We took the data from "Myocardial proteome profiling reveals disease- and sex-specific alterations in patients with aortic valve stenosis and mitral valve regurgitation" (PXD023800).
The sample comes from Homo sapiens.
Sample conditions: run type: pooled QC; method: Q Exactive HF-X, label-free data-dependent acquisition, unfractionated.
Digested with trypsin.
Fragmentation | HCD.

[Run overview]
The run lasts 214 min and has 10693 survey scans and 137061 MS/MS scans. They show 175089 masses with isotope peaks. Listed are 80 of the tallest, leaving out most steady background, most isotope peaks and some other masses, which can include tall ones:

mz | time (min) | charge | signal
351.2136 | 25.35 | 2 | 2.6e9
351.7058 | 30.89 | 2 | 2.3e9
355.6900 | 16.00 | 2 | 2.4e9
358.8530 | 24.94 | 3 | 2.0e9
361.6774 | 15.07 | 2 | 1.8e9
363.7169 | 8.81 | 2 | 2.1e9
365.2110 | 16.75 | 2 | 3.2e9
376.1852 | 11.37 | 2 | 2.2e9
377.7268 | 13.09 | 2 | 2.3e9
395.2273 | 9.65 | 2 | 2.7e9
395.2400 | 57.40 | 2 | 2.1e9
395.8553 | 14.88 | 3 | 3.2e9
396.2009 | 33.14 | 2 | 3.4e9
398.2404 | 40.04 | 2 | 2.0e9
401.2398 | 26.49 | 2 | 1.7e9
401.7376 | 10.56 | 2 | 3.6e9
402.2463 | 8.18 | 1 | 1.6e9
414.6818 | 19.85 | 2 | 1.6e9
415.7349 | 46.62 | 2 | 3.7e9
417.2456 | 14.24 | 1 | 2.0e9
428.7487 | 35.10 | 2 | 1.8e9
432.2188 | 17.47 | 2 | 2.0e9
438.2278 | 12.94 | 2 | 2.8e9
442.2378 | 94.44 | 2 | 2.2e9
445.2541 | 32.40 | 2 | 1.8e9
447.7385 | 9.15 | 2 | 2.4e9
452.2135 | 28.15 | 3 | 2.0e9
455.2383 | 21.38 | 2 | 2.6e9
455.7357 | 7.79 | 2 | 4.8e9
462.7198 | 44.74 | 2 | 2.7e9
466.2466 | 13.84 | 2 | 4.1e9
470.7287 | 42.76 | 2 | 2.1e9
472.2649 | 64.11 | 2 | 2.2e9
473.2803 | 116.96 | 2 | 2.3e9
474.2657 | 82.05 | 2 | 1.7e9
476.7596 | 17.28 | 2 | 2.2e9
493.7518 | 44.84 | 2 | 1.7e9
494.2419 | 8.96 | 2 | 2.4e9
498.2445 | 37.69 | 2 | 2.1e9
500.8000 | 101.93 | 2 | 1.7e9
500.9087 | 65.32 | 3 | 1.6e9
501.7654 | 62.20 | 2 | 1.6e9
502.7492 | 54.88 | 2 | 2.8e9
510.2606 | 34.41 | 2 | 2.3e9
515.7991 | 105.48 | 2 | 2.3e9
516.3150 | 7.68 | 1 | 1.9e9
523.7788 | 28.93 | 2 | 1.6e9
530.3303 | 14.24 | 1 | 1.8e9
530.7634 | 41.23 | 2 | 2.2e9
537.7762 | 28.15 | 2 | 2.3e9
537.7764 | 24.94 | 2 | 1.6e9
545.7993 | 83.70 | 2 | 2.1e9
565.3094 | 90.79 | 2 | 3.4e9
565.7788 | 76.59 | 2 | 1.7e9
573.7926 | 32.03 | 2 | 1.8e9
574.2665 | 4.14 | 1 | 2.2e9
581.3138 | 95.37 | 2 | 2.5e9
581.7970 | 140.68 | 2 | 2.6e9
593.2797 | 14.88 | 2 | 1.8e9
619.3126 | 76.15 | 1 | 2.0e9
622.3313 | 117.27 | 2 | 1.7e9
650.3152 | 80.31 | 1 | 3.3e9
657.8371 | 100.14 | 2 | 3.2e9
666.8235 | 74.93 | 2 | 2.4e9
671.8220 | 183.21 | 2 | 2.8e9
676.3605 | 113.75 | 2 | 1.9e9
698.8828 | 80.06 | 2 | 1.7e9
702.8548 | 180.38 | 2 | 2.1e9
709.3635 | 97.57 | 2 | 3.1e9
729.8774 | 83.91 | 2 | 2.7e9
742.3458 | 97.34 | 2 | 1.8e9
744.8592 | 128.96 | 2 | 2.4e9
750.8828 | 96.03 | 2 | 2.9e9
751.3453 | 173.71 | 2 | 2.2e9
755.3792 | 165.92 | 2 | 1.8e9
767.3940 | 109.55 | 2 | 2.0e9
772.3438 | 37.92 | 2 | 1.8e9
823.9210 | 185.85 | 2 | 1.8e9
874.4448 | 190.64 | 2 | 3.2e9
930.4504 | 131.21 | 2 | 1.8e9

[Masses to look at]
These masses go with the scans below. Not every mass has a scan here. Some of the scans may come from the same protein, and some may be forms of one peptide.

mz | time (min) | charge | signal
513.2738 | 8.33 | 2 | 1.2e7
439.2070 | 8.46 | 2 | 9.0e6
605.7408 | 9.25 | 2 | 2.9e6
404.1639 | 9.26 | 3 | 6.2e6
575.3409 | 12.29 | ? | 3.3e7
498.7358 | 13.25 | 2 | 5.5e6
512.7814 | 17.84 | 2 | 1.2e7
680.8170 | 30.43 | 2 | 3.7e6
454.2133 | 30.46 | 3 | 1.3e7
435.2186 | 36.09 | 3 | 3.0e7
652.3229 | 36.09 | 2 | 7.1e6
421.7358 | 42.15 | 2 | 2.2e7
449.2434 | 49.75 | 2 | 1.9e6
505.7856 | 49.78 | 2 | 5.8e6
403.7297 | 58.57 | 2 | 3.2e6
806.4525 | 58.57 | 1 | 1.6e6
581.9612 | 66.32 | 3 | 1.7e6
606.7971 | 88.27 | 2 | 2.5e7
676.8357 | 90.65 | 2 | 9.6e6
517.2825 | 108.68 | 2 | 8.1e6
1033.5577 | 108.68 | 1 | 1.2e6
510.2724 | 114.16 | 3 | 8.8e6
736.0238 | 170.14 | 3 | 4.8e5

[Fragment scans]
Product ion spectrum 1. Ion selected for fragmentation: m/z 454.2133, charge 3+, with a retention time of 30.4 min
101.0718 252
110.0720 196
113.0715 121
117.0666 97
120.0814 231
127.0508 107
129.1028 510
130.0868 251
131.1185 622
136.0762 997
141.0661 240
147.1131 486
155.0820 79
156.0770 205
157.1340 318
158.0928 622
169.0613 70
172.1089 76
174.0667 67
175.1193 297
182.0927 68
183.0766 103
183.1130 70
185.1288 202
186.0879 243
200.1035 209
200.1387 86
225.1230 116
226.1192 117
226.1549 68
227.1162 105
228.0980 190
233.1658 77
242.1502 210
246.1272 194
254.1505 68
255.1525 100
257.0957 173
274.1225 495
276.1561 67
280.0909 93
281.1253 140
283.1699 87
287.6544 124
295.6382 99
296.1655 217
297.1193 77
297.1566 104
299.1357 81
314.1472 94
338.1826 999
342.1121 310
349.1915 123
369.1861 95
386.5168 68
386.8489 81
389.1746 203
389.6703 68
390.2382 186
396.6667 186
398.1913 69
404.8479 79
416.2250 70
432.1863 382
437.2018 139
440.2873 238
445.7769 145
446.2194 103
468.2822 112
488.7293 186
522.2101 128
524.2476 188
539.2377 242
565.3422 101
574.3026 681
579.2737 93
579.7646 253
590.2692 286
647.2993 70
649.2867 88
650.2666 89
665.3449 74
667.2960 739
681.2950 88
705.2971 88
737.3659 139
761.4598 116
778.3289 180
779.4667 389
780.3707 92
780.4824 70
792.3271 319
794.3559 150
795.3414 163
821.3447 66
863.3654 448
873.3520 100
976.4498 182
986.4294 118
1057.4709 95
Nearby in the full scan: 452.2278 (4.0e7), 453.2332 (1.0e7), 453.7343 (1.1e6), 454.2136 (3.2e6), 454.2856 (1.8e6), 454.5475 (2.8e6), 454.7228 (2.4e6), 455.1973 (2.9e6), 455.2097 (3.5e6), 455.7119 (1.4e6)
Likeliest peptide: NAQALASDHDYR
ID confidence: 99%
Protein: Nebulin-related-anchoring protein (NRAP, Q86VF7)
Annotation:
- Imm-Q, 101.0718
- Imm-H, 110.0720
- Imm-Y, 136.0762
- a2, 158.0928
- b2-NH3, 169.0613
- y1, 175.1193
- b2, 186.0879
- y4++, 295.6382
- b3-NH3, 297.1193
- b3, 314.1472
- y2, 338.1826
- y6++, 396.6667
- y7++, 432.1863
- y8++, 488.7293
- y9++, 524.2476
- y10-H2O++, 579.2737
- y10-NH3++, 579.7646
- y4, 590.2692
- y5, 705.2971
- y6, 792.3271
- y7, 863.3654
- y8, 976.4498
Likely also present: KPELPPVK/2 at m/z 454.28, with y1 147.1131, b2 226.1549, y4 440.2873, b4 468.2822, b7 761.4598, y7 779.4667

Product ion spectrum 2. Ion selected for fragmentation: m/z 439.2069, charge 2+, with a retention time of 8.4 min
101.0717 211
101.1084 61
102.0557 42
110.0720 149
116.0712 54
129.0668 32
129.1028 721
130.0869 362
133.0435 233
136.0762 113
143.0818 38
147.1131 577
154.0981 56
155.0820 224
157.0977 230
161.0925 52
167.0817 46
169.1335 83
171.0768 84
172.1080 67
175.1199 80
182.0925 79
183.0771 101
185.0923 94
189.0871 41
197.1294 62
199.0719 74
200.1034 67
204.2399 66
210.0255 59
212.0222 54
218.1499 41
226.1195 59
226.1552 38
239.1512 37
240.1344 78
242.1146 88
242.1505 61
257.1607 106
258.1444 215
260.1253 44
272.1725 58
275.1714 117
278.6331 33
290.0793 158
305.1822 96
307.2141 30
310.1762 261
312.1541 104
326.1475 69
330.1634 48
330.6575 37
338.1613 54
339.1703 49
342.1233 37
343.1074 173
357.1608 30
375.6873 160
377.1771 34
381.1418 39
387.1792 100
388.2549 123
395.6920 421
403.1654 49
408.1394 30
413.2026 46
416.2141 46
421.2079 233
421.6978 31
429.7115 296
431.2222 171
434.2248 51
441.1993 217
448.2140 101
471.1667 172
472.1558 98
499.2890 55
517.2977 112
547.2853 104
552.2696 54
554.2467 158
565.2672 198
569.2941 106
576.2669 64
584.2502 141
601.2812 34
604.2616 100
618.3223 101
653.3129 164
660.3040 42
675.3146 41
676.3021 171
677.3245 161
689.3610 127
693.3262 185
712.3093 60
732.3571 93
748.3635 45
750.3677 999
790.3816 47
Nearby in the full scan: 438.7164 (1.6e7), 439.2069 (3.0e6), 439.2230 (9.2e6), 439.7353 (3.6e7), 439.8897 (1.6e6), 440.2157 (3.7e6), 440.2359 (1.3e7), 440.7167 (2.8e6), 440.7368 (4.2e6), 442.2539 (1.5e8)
Likeliest peptide: SPQMESAK
ID confidence: 99%
Protein: Nebulin-related-anchoring protein (NRAP, Q86VF7)
Annotation:
- Imm-Q, 101.0717
- Imm-K, 101.1084
- Imm-E, 102.0557
- y1-H2O, 129.1028
- y1-NH3, 130.0869
- y1, 147.1131
- a2, 157.0977
- b2-H2O, 167.0817
- b2, 185.0923
- y2, 218.1499
- y3, 305.1822
- y6-H2O++, 338.1613
- int. PQM, 357.1608
- y7-NH3++, 387.1792
- y7++, 395.6920
- y4-H2O, 416.2141
- y4, 434.2248
- y5, 565.2672
- y6-H2O, 675.3146
- y6-NH3, 676.3021
- y6, 693.3262
- y7, 790.3816

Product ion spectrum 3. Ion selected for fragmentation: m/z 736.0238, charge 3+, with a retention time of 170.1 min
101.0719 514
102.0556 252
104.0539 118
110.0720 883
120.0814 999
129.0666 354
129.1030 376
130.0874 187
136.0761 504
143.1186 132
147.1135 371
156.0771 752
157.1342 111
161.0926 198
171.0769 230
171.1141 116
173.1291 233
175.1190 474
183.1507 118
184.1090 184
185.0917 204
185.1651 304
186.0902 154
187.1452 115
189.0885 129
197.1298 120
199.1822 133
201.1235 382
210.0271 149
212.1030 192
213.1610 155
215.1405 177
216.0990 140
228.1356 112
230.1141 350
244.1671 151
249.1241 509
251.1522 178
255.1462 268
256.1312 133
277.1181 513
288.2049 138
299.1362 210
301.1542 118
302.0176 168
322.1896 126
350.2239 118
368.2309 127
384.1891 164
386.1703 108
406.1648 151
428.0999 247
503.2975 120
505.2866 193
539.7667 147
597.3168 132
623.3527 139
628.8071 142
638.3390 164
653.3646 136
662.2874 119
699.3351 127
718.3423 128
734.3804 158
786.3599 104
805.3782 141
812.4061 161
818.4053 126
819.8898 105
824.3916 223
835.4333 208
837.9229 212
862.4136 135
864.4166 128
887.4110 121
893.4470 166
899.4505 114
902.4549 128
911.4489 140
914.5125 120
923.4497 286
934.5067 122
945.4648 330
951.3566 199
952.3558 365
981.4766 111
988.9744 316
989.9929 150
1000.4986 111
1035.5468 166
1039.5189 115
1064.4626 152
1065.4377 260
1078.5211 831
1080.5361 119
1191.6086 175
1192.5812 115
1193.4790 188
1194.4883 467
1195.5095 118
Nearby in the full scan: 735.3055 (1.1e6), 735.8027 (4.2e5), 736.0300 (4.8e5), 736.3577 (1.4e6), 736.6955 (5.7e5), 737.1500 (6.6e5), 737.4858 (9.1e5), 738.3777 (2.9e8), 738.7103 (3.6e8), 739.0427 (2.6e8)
Likeliest peptide: GATSSQAQFHLPMDMVHLVH
ID confidence: 99%
Protein: Nebulin-related-anchoring protein (NRAP, Q86VF7)
Annotation:
- a2, 101.0719
- Imm-M, 104.0539
- Imm-H, 110.0720
- Imm-F, 120.0814
- b2, 129.0666
- y1, 156.0771
- b3-H2O, 212.1030
- b3, 230.1141
- y2, 255.1462
- b4-H2O, 299.1362
- y3, 368.2309
- b5-H2O, 386.1703
- y4, 505.2866
- y9++, 539.7667
- y14++, 837.9229
- y15-NH3++, 893.4470
- y16++, 945.4648
- y8, 981.4766
- y17++, 988.9744
- y9, 1078.5211
- y10, 1191.6086

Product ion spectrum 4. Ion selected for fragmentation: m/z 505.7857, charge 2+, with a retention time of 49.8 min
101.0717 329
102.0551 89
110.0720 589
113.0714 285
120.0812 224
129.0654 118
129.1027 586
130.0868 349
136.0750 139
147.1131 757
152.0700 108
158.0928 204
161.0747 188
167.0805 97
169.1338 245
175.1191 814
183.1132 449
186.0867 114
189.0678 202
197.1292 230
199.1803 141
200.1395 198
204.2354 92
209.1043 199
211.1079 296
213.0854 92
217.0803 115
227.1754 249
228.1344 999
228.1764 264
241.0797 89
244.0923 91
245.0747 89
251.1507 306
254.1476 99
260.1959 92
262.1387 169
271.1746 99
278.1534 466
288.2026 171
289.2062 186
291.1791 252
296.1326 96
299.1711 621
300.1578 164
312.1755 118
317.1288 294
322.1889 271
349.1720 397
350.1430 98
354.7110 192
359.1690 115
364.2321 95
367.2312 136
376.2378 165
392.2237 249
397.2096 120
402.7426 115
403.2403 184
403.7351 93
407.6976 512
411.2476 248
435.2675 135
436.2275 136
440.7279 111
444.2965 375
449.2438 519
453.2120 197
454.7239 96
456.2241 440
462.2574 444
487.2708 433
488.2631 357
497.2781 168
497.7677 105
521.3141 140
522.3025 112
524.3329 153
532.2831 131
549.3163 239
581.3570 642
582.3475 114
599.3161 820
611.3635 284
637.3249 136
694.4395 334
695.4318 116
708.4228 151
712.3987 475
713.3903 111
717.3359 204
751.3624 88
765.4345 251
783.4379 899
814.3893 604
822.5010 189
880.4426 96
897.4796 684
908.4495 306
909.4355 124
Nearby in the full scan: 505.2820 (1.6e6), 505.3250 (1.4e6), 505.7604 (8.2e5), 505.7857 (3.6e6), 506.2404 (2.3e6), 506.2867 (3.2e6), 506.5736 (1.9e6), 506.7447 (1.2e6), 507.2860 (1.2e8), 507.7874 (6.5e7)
Likeliest peptide: LNALHLSDK
ID confidence: 99%
Protein: Nebulin-related-anchoring protein (NRAP, Q86VF7)
Annotation:
- Imm-H, 110.0720
- y1-H2O, 129.1027
- y1-NH3, 130.0868
- y1, 147.1131
- a2, 200.1395
- b2-NH3, 211.1079
- b2, 228.1344
- y2, 262.1387
- a3, 271.1746
- b3, 299.1711
- y5++, 300.1578
- int. ALH, 322.1889
- y3, 349.1720
- int. LHL, 364.2321
- y7++, 392.2237
- int. NALH, 436.2275
- y8-NH3++, 440.7279
- y8++, 449.2438
- int. HLSD, 453.2120
- y4, 462.2574
- b5-NH3, 532.2831
- b5, 549.3163
- y5, 599.3161
- y6, 712.3987
- y7, 783.4379
- y8, 897.4796
Likely also present: QEYDESGPSIVHR/3 at m/z 506.24, with y1 175.1191, y2 312.1755, y3 411.2476, y4 524.3329, y5 611.3635, y7 765.4345

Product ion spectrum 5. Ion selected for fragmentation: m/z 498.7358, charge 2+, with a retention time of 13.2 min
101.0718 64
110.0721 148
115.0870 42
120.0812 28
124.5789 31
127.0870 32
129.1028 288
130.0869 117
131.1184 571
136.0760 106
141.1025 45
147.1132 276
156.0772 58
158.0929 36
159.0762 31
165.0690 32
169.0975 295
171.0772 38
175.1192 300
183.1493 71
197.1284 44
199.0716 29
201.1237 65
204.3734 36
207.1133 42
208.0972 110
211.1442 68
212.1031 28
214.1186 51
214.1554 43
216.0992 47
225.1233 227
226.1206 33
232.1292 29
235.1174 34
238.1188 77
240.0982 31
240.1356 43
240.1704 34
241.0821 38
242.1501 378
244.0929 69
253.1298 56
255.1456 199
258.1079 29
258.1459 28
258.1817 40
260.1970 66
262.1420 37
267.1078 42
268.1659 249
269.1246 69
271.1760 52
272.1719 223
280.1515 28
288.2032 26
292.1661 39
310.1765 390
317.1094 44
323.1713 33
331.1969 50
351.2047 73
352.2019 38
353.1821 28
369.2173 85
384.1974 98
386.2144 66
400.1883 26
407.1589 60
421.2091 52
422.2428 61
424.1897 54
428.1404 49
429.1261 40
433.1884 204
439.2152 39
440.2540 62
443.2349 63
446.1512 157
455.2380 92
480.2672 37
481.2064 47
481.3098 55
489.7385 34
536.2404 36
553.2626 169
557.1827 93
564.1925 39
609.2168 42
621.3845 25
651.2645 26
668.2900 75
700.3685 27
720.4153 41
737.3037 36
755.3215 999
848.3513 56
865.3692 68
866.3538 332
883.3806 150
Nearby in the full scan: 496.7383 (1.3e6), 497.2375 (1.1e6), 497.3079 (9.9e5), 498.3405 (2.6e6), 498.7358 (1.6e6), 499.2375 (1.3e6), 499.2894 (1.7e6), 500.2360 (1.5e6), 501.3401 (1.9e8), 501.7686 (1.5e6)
Likeliest peptide: LQSDNEYK
ID confidence: 75%
Runners-up: IQSDNEYK (25%)
Protein: Nebulin-related-anchoring protein (NRAP, Q86VF7) (or a close relative)
Annotation (top candidate):
- Imm-Q, 101.0718
- y1-H2O, 129.1028
- y1-NH3, 130.0869
- Imm-Y, 136.0760
- y1, 147.1132
- a2, 214.1554
- b2-NH3, 225.1233
- b2, 242.1501
- y2-H2O, 292.1661
- y2, 310.1765
- int. SDN, 317.1094
- int. NEY, 407.1589
- y3-H2O, 421.2091
- y7-H2O++, 433.1884
- y3, 439.2152
- int. SDNE, 446.1512
- y4-NH3, 536.2404
- y4, 553.2626
- y5-NH3, 651.2645
- y5, 668.2900
- y6, 755.3215
- y7-H2O, 865.3692
- y7-NH3, 866.3538
- y7, 883.3806

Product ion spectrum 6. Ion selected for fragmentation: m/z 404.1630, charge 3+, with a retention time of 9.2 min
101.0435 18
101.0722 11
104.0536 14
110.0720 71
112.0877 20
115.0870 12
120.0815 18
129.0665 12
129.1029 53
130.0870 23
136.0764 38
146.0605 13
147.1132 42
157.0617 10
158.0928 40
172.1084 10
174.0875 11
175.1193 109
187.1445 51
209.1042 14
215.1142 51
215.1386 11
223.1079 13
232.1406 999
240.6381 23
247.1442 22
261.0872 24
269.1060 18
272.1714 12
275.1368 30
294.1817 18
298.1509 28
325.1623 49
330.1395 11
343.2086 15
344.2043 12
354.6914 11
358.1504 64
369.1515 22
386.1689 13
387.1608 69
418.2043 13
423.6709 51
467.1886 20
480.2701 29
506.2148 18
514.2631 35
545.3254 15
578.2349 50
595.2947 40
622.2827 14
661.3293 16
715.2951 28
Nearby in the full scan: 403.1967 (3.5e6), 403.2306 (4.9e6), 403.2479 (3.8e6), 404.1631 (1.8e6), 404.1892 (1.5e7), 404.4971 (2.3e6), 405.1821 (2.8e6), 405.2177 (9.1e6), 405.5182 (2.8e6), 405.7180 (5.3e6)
Likeliest peptide: NSYMHC(+57.02)NER
ID confidence: 98%
Protein: Nebulin-related-anchoring protein (NRAP, Q86VF7)
Annotation:
- Imm-M, 104.0536
- Imm-H, 110.0720
- Imm-R-NH3, 112.0877
- Imm-Y, 136.0764
- y1-NH3, 158.0928
- a2, 174.0875
- y1, 175.1193
- y5++, 358.1504
- y3, 418.2043
- y6++, 423.6709
- y4, 578.2349
- y5, 715.2951

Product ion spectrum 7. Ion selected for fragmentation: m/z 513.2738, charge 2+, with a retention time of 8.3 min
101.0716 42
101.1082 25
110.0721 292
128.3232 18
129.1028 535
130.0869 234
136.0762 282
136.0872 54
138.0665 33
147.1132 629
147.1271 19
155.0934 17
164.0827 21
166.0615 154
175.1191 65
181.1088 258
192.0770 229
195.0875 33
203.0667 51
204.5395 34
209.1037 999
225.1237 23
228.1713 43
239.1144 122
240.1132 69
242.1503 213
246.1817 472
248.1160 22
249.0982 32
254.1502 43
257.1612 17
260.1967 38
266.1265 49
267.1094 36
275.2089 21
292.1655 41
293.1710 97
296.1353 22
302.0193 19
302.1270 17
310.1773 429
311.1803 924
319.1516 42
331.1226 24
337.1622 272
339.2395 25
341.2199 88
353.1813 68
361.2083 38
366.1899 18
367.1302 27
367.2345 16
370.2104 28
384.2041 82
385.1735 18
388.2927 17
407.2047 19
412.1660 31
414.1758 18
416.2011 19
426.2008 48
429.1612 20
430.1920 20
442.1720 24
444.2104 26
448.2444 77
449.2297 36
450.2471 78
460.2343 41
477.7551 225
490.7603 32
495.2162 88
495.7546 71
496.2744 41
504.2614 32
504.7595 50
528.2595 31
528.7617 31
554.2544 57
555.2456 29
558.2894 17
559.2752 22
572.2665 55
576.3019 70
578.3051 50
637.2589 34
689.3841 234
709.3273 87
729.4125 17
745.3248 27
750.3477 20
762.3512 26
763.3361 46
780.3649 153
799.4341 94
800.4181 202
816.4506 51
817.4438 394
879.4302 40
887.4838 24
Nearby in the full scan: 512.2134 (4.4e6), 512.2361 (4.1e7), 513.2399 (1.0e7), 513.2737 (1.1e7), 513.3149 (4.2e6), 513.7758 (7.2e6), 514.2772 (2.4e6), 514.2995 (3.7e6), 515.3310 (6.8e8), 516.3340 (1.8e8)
Likeliest peptide: AHQLQSDVK
ID confidence: 99%
Protein: Nebulin-related-anchoring protein (NRAP, Q86VF7)
Annotation:
- Imm-Q, 101.0716
- Imm-K, 101.1082
- Imm-H, 110.0721
- y1-H2O, 129.1028
- y1-NH3, 130.0869
- y1, 147.1132
- a2, 181.1088
- int. SD, 203.0667
- b2, 209.1037
- y2-H2O, 228.1713
- int. QL, 242.1503
- y2, 246.1817
- int. HQ, 266.1265
- b3-H2O, 319.1516
- int. QSD, 331.1226
- b3, 337.1622
- y3, 361.2083
- int. QLQ, 370.2104
- int. QSDV, 430.1920
- int. LQSD, 444.2104
- y4, 448.2444
- b4, 450.2471
- y8++, 477.7551
- p-NH3++, 504.7595
- y5-H2O, 558.2894
- y5-NH3, 559.2752
- y5, 576.3019
- b5, 578.3051
- y6, 689.3841
- b7-H2O, 762.3512
- b7-NH3, 763.3361
- b7, 780.3649
- y7-H2O, 799.4341
- y7-NH3, 800.4181
- y7, 817.4438
- b8, 879.4302

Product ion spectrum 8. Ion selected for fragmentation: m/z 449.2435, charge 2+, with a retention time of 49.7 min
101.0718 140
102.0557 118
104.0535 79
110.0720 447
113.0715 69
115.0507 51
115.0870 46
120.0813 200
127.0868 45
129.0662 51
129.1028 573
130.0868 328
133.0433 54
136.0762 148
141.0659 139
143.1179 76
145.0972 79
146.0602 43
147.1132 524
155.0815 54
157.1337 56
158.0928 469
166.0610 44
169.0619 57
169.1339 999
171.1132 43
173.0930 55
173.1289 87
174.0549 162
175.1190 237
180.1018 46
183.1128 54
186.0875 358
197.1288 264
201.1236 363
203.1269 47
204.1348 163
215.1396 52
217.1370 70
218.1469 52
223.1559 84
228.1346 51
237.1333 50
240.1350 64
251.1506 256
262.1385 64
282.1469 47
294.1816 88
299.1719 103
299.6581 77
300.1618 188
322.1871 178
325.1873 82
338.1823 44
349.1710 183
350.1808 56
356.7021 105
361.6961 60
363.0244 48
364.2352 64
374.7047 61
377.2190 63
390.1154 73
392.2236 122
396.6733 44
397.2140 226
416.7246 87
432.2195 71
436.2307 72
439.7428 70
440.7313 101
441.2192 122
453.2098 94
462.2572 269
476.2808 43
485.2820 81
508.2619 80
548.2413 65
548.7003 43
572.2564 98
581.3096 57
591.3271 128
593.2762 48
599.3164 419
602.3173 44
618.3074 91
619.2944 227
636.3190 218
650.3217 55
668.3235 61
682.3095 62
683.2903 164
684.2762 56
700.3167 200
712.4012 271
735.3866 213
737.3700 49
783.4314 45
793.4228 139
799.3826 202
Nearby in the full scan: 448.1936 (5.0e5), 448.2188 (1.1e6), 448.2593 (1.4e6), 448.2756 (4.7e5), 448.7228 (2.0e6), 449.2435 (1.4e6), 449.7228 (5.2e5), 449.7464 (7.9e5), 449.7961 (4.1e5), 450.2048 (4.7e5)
Compared with scan 4, the neutral mass is about 113.08 Da lighter. The two peak together, so the shorter may have broken off the longer in the ion source. Recurring here: that scan's y2, y3, y4, y5, y5++, y6, y7 and y7++. Moved by the same mass: that scan's b3 to 186.0875 (b2 here), b5 to 436.2307 (b4 here).
Likeliest peptide: NALHLSDK
ID confidence: 99%
Protein: Nebulin-related-anchoring protein (NRAP, Q86VF7)
Annotation:
- Imm-H, 110.0720
- y1-H2O, 129.1028
- y1-NH3, 130.0868
- y1, 147.1132
- a2, 158.0928
- b2-NH3, 169.0619
- b2, 186.0875
- y2, 262.1385
- b3-NH3, 282.1469
- b3, 299.1719
- y5++, 300.1618
- int. ALH, 322.1871
- int. HLS, 338.1823
- y3, 349.1710
- y6++, 356.7021
- int. LHL, 364.2352
- y7++, 392.2236
- b4, 436.2307
- p-NH3++, 440.7313
- int. HLSD, 453.2098
- y4, 462.2572
- y5-H2O, 581.3096
- y5, 599.3164
- y6, 712.4012
- y7, 783.4314

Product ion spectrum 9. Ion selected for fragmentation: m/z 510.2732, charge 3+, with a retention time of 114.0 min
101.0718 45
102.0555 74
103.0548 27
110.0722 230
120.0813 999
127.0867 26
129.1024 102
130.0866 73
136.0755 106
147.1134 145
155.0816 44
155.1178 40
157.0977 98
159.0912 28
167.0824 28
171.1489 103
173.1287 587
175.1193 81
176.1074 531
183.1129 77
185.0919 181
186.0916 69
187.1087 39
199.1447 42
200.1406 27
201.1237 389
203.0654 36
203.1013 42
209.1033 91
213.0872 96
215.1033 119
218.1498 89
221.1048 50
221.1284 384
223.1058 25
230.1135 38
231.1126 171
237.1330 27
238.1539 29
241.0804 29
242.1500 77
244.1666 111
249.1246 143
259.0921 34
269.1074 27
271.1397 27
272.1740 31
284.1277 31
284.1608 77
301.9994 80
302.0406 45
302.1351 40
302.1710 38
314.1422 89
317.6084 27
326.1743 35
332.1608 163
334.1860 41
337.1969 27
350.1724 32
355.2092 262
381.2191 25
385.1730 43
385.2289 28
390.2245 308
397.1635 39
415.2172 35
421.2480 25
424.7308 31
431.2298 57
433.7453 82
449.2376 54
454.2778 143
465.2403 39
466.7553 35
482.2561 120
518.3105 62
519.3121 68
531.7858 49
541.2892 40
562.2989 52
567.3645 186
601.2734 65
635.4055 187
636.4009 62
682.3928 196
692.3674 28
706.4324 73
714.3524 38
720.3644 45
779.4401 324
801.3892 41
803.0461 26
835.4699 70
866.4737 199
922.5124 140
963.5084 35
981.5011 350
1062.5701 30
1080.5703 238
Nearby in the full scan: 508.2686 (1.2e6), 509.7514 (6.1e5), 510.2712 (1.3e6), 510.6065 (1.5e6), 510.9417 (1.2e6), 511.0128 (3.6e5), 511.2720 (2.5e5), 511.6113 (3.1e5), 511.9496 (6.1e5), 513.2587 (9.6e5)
Likeliest peptide: FTTVVDSPDLVHAK
ID confidence: 99%
Protein: Nebulin-related-anchoring protein (NRAP, Q86VF7)
Annotation:
- Imm-H, 110.0722
- Imm-F, 120.0813
- y1-H2O, 129.1024
- y1-NH3, 130.0866
- y1, 147.1134
- int. SP-CO, 157.0977
- int. SP-H2O, 167.0824
- int. VV-CO, 171.1489
- int. SP, 185.0919
- int. VD-CO, 187.1087
- int. VV, 199.1447
- y2-H2O, 200.1406
- y2-NH3, 201.1237
- int. DS, 203.0654
- int. TT, 203.1013
- int. HA, 209.1033
- int. PD, 213.0872
- int. VD, 215.1033
- y2, 218.1498
- a2, 221.1284
- b2-H2O, 231.1126
- int. VH, 237.1330
- b2, 249.1246
- int. TTV-H2O, 284.1608
- int. VDS, 302.1351
- int. TTV, 302.1710
- int. PDL, 326.1743
- b3-H2O, 332.1608
- y3-H2O, 337.1969
- b3, 350.1724
- y3, 355.2092
- y7-H2O++, 381.2191
- y7++, 390.2245
- int. TVVD, 415.2172
- a4, 421.2480
- y8-H2O++, 424.7308
- b4-H2O, 431.2298
- y8++, 433.7453
- b4, 449.2376
- y4, 454.2778
- y9-H2O++, 482.2561
- y10-H2O++, 531.7858
- int. PDLVH, 562.2989
- y5, 567.3645
- y6, 682.3928
- y7, 779.4401
- y8, 866.4737
- y9, 981.5011
- y10-H2O, 1062.5701
- y10, 1080.5703

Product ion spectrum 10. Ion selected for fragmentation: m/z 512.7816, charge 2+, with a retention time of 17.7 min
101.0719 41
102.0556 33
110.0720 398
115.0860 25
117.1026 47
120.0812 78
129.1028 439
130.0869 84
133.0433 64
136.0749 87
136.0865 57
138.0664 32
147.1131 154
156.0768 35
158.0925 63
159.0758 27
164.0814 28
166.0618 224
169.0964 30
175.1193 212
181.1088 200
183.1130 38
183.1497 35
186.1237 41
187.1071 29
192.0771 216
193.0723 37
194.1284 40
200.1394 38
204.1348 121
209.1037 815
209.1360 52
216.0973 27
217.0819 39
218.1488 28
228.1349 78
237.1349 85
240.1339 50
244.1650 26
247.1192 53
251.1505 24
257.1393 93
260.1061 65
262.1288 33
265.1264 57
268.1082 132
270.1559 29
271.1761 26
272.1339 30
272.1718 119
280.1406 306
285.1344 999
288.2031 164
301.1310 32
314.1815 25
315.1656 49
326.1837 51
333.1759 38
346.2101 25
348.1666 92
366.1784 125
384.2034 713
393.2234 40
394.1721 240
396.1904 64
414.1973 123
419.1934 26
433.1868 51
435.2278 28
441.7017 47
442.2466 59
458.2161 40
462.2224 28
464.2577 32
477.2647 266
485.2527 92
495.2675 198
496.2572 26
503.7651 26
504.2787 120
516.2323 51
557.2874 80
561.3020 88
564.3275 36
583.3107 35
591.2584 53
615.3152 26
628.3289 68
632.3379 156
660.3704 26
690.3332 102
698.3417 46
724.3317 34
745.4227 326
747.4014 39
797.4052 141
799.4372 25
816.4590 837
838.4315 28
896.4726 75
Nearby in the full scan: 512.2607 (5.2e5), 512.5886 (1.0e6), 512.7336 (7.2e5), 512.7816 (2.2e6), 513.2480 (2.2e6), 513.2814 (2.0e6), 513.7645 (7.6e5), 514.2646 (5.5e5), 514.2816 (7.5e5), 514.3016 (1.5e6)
Likeliest peptide: AHALQSELR
ID confidence: 99%
Protein: Nebulin-related-anchoring protein (NRAP, Q86VF7)
Annotation:
- Imm-Q, 101.0719
- Imm-E, 102.0556
- Imm-H, 110.0720
- y1-NH3, 158.0925
- y1, 175.1193
- a2, 181.1088
- b2, 209.1037
- b3-H2O, 262.1288
- y2-NH3, 271.1761
- b3, 280.1406
- y2, 288.2031
- b4, 393.2234
- y8++, 477.2647
- y4, 504.2787
- y5-NH3, 615.3152
- y5, 632.3379
- y6, 745.4227
- y7-NH3, 799.4372
- y7, 816.4590

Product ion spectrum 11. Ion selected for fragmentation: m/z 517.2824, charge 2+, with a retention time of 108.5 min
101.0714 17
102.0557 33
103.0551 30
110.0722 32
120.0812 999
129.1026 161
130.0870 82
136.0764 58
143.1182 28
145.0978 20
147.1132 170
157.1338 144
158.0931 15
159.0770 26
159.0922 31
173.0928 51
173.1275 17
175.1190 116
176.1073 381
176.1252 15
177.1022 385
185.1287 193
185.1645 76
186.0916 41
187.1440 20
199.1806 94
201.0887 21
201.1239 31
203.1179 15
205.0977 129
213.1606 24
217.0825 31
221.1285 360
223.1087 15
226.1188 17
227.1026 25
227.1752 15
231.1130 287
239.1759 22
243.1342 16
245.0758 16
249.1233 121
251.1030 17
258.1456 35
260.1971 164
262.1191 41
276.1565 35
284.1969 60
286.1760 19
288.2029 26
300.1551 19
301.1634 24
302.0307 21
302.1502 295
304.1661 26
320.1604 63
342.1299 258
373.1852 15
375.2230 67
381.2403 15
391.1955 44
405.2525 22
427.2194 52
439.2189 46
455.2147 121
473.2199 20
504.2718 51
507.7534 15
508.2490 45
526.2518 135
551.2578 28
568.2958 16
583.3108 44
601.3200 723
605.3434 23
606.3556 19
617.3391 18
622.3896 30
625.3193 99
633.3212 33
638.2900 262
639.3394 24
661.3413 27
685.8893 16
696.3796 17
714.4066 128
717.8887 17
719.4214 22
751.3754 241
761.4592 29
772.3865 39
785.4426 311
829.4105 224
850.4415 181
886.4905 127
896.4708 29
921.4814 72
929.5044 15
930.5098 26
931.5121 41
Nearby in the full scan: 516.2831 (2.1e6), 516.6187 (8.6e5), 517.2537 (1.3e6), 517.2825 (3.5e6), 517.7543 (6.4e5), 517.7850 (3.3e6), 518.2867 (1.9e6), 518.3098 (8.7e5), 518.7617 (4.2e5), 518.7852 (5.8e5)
Likeliest peptide: FTALPEDLK
ID confidence: 99%
Protein: Nebulin-related-anchoring protein (NRAP, Q86VF7)
Annotation:
- Imm-E, 102.0557
- Imm-F, 120.0812
- y1-H2O, 129.1026
- y1-NH3, 130.0870
- int. TA-CO, 145.0978
- y1, 147.1132
- int. AL-CO, 157.1338
- int. TA, 173.0928
- int. AL, 185.1287
- int. ED-CO, 217.0825
- a2, 221.1285
- int. PE, 227.1026
- b2-H2O, 231.1130
- int. ED, 245.0758
- b2, 249.1233
- y2, 260.1971
- int. TAL, 286.1760
- y5++, 301.1634
- b3-H2O, 302.1502
- b3, 320.1604
- int. PED, 342.1299
- y3, 375.2230
- int. LPED, 455.2147
- y4, 504.2718
- y5-H2O, 583.3108
- y5, 601.3200
- y6, 714.4066
- y7, 785.4426
- y8, 886.4905
Likely also present: GFGFVSYEK/2 at m/z 517.25, with b2 205.0977, b3 262.1191, y2 276.1565, y3 439.2189, y4 526.2518, y5 625.3193, y6 772.3865, y7 829.4105

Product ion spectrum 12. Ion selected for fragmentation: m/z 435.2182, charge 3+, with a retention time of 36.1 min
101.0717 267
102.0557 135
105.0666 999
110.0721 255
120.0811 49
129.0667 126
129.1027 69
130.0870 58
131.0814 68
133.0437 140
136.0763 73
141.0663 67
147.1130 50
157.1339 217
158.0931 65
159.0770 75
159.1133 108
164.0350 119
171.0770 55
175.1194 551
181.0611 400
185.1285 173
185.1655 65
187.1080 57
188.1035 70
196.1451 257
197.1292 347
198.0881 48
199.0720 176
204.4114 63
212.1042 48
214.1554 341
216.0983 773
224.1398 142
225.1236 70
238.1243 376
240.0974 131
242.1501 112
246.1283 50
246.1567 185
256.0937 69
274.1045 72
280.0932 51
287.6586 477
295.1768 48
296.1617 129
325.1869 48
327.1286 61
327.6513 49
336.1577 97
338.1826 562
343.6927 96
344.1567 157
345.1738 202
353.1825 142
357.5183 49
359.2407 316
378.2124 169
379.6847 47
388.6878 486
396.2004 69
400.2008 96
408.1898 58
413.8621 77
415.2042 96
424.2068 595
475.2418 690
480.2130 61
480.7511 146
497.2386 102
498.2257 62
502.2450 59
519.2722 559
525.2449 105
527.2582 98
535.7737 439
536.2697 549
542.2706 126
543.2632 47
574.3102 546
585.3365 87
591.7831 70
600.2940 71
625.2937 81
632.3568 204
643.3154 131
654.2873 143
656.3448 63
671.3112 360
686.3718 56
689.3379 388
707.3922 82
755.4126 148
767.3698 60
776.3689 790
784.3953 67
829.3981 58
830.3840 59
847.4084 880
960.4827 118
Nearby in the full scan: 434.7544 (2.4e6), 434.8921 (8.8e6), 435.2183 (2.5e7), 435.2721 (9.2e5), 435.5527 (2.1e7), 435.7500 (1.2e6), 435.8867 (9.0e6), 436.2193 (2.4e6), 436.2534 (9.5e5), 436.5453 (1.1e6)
Likeliest peptide: SQQLASDVHYR
ID confidence: 99%
Protein: Nebulin-related-anchoring protein (NRAP, Q86VF7)
Annotation:
- Imm-Q, 101.0717
- Imm-H, 110.0721
- int. AS-CO, 131.0814
- Imm-Y, 136.0763
- int. AS-H2O, 141.0663
- int. LA-CO, 157.1339
- y1-NH3, 158.0931
- int. AS, 159.0770
- y1, 175.1194
- int. LA, 185.1285
- a2, 188.1035
- b2-H2O, 198.0881
- b2-NH3, 199.0720
- int. QL-CO, 214.1554
- b2, 216.0983
- y3++, 238.1243
- int. QL, 242.1501
- int. ASD-H2O, 256.0937
- int. ASD, 274.1045
- y4++, 287.6586
- b3-NH3, 327.1286
- y2, 338.1826
- b3, 344.1567
- y5++, 345.1738
- y6-H2O++, 379.6847
- y6++, 388.6878
- int. VHY, 400.2008
- y7-H2O++, 415.2042
- y7++, 424.2068
- y3, 475.2418
- y8++, 480.7511
- y9-H2O++, 535.7737
- y9-NH3++, 536.2697
- y4, 574.3102
- y10-NH3++, 600.2940
- y5, 689.3379
- y6, 776.3689
- b8, 829.3981
- y7-NH3, 830.3840
- y7, 847.4084
- y8, 960.4827

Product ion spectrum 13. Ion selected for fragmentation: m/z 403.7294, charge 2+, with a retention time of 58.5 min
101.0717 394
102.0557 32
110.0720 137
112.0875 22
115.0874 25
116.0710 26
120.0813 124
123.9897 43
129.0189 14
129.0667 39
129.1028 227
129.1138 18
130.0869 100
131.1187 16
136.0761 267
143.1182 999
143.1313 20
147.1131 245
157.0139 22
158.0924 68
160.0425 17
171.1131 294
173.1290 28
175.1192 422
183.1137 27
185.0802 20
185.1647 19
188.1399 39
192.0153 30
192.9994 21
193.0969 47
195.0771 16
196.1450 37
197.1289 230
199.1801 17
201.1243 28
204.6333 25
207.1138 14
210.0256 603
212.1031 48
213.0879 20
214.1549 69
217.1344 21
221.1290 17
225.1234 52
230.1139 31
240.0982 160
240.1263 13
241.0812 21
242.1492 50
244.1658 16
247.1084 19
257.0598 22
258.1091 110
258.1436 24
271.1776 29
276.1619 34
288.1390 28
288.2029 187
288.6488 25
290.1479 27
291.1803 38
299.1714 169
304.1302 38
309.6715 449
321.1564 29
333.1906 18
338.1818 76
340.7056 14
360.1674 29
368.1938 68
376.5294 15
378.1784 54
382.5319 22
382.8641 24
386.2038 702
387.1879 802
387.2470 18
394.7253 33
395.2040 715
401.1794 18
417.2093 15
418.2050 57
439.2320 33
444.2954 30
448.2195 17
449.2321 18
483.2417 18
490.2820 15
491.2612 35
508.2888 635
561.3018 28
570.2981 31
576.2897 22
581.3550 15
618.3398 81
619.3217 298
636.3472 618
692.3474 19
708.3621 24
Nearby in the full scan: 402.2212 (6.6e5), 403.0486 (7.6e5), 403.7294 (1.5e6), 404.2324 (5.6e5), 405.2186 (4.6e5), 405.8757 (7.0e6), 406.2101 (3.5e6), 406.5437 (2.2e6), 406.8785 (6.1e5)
Likeliest peptide: GLQIGYR
ID confidence: 98%
Protein: Nebulin-related-anchoring protein (NRAP, Q86VF7)
Annotation:
- Imm-Q, 101.0717
- Imm-R-NH3, 112.0875
- Imm-R, 129.1138
- Imm-Y, 136.0761
- a2, 143.1182
- y1-NH3, 158.0924
- b2, 171.1131
- y1, 175.1192
- int. LQ-CO, 214.1549
- int. LQ, 242.1492
- a3, 271.1776
- b3, 299.1714
- y2-NH3, 321.1564
- y2, 338.1818
- y3-NH3, 378.1784
- p-H2O++, 394.7253
- y3, 395.2040
- y4-NH3, 491.2612
- y4, 508.2888
- y5-NH3, 619.3217
- y5, 636.3472

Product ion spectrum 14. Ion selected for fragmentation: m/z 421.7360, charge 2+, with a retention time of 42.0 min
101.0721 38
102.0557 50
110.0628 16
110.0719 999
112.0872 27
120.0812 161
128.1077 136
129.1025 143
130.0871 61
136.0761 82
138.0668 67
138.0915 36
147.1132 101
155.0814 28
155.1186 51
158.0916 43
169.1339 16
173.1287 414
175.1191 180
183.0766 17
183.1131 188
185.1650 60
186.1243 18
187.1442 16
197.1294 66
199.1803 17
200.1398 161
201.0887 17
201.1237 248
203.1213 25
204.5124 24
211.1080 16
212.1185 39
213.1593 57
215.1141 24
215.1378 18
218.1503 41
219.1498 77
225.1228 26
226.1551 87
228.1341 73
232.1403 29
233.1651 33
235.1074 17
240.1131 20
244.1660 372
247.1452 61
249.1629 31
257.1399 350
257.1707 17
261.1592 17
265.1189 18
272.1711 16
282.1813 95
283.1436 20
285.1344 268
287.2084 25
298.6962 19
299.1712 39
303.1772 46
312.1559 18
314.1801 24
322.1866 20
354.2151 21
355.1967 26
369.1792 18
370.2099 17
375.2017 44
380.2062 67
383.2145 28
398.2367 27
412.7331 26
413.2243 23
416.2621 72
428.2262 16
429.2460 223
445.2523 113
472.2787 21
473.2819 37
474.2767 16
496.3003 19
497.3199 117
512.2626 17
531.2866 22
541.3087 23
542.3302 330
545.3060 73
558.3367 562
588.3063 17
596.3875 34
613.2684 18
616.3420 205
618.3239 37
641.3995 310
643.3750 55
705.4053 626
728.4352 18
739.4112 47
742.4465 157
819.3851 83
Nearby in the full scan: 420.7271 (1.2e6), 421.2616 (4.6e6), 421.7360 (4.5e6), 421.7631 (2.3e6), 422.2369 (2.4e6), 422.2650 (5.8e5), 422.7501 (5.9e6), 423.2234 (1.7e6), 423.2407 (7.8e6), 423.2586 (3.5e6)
Likeliest peptide: HFLNVGR
ID confidence: 99%
Protein: Nebulin-related-anchoring protein (NRAP, Q86VF7)
Annotation:
- Imm-H, 110.0719
- Imm-R-NH3, 112.0872
- Imm-F, 120.0812
- y1-NH3, 158.0916
- y1, 175.1191
- y2-NH3, 215.1141
- y2, 232.1403
- a2, 257.1399
- b2, 285.1344
- y3-NH3, 314.1801
- int. FLN, 375.2017
- b3-H2O, 380.2062
- p-H2O++, 412.7331
- p-NH3++, 413.2243
- y4-NH3, 428.2262
- y4, 445.2523
- b4, 512.2626
- y5-NH3, 541.3087
- y5, 558.3367
- y6, 705.4053

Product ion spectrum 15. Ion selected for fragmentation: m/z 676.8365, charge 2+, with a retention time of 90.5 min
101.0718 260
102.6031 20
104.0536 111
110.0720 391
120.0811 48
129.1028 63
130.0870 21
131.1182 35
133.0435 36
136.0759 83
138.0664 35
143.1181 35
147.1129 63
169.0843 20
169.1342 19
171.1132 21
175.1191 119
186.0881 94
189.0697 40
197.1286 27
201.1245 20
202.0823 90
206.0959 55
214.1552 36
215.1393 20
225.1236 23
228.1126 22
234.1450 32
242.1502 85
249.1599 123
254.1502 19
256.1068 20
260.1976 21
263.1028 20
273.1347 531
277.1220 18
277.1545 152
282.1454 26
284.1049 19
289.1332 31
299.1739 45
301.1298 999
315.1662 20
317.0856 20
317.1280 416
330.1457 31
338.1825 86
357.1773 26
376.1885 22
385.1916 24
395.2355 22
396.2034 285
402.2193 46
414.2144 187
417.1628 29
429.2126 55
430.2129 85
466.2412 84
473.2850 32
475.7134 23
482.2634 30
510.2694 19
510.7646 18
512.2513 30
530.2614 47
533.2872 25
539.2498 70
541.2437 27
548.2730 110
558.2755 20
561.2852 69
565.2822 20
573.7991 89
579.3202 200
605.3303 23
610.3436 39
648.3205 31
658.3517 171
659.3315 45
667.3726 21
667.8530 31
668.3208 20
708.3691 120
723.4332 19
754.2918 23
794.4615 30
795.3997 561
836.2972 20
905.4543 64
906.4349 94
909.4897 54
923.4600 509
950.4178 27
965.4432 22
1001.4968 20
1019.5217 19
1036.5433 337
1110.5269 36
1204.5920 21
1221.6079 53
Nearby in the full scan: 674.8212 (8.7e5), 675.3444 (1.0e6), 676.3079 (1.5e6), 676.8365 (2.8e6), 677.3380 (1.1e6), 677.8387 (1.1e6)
Likeliest peptide: MGQLQSELQYR
ID confidence: 99%
Protein: Nebulin-related-anchoring protein (NRAP, Q86VF7)
Annotation:
- Imm-Q, 101.0718
- Imm-M, 104.0536
- Imm-Y, 136.0759
- y1, 175.1191
- b2, 189.0697
- a3, 289.1332
- int. GQL, 299.1739
- b3, 317.1280
- y2, 338.1825
- a4, 402.2193
- b4, 430.2129
- y3, 466.2412
- b5-NH3, 541.2437
- b5, 558.2755
- y9-H2O++, 573.7991
- y4, 579.3202
- p-NH3++, 668.3208
- y5, 708.3691
- y6, 795.3997
- y7-H2O, 905.4543
- y7-NH3, 906.4349
- y7, 923.4600
- y8-NH3, 1019.5217
- y8, 1036.5433
- y10-NH3, 1204.5920

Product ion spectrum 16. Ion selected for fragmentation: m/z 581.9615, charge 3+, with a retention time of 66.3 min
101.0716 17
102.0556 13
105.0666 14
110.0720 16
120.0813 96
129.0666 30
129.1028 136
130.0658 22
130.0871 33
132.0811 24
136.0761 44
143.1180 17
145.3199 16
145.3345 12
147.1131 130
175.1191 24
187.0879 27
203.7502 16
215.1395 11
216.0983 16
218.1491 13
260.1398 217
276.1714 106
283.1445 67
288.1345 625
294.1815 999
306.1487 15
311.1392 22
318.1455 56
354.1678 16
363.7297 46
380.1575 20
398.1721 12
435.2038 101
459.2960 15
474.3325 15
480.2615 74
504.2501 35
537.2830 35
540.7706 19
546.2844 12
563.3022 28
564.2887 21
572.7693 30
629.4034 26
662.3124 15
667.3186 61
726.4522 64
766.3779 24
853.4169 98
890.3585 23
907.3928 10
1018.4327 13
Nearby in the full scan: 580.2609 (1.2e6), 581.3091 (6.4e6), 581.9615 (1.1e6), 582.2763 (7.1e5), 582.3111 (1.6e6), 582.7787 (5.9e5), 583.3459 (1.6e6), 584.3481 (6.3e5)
Likeliest peptide: SQFHSSTDQPGLLQAK
ID confidence: 90%
Protein: Nebulin-related-anchoring protein (NRAP, Q86VF7)
Annotation:
- Imm-Q, 101.0716
- Imm-H, 110.0720
- Imm-F, 120.0813
- y1-H2O, 129.1028
- y1-NH3, 130.0871
- y1, 147.1131
- b2, 216.0983
- y2, 218.1491
- y7++, 363.7297
- y4, 459.2960
- y6, 629.4034
- y7, 726.4522
- b8, 890.3585
- b9, 1018.4327

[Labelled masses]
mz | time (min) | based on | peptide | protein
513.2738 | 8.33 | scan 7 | AHQLQSDVK | NRAP
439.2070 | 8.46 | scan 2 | SPQMESAK | NRAP
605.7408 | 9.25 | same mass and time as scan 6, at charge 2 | NSYMHC(+57.02)NER | NRAP
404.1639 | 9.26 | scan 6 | NSYMHC(+57.02)NER | NRAP
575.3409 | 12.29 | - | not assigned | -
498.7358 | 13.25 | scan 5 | LQSDNEYK (I or L uncertain) | NRAP (or a close relative)
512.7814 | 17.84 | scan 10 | AHALQSELR | NRAP
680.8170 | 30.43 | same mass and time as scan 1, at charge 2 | NAQALASDHDYR | NRAP
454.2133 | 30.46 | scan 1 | NAQALASDHDYR | NRAP
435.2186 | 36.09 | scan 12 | SQQLASDVHYR | NRAP
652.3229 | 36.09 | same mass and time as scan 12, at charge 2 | SQQLASDVHYR | NRAP
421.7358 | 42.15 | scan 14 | HFLNVGR | NRAP
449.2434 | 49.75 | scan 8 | NALHLSDK | NRAP
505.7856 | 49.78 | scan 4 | LNALHLSDK | NRAP
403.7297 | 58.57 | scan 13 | GLQIGYR | NRAP
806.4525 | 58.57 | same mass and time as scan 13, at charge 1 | GLQIGYR | NRAP
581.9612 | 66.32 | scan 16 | SQFHSSTDQPGLLQAK | NRAP
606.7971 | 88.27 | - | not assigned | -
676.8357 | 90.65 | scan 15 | MGQLQSELQYR | NRAP
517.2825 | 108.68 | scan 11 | FTALPEDLK | NRAP
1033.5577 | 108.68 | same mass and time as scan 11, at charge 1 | FTALPEDLK | NRAP
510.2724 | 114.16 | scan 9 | FTTVVDSPDLVHAK | NRAP
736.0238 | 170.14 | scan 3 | GATSSQAQFHLPMDMVHLVH | NRAP

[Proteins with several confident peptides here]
- Scans 1, 2, 3, 4, 5, 6, 7, 8, 9, 10, 11, 12, 13, 14, 15 and 16: 16 peptides of Nebulin-related-anchoring protein (NRAP, Q86VF7). These scans cover residues 1337-1347, 1349-1368, 1371-1382, 1388-1396, 1403-1411, 1429-1436, 1456-1478, 1505-1513, 1560-1566, 1576-1590, 1598-1613, 1615-1625 and 1646-1654 of its 1730 residues. 1 of the peptides could also come from a close relative.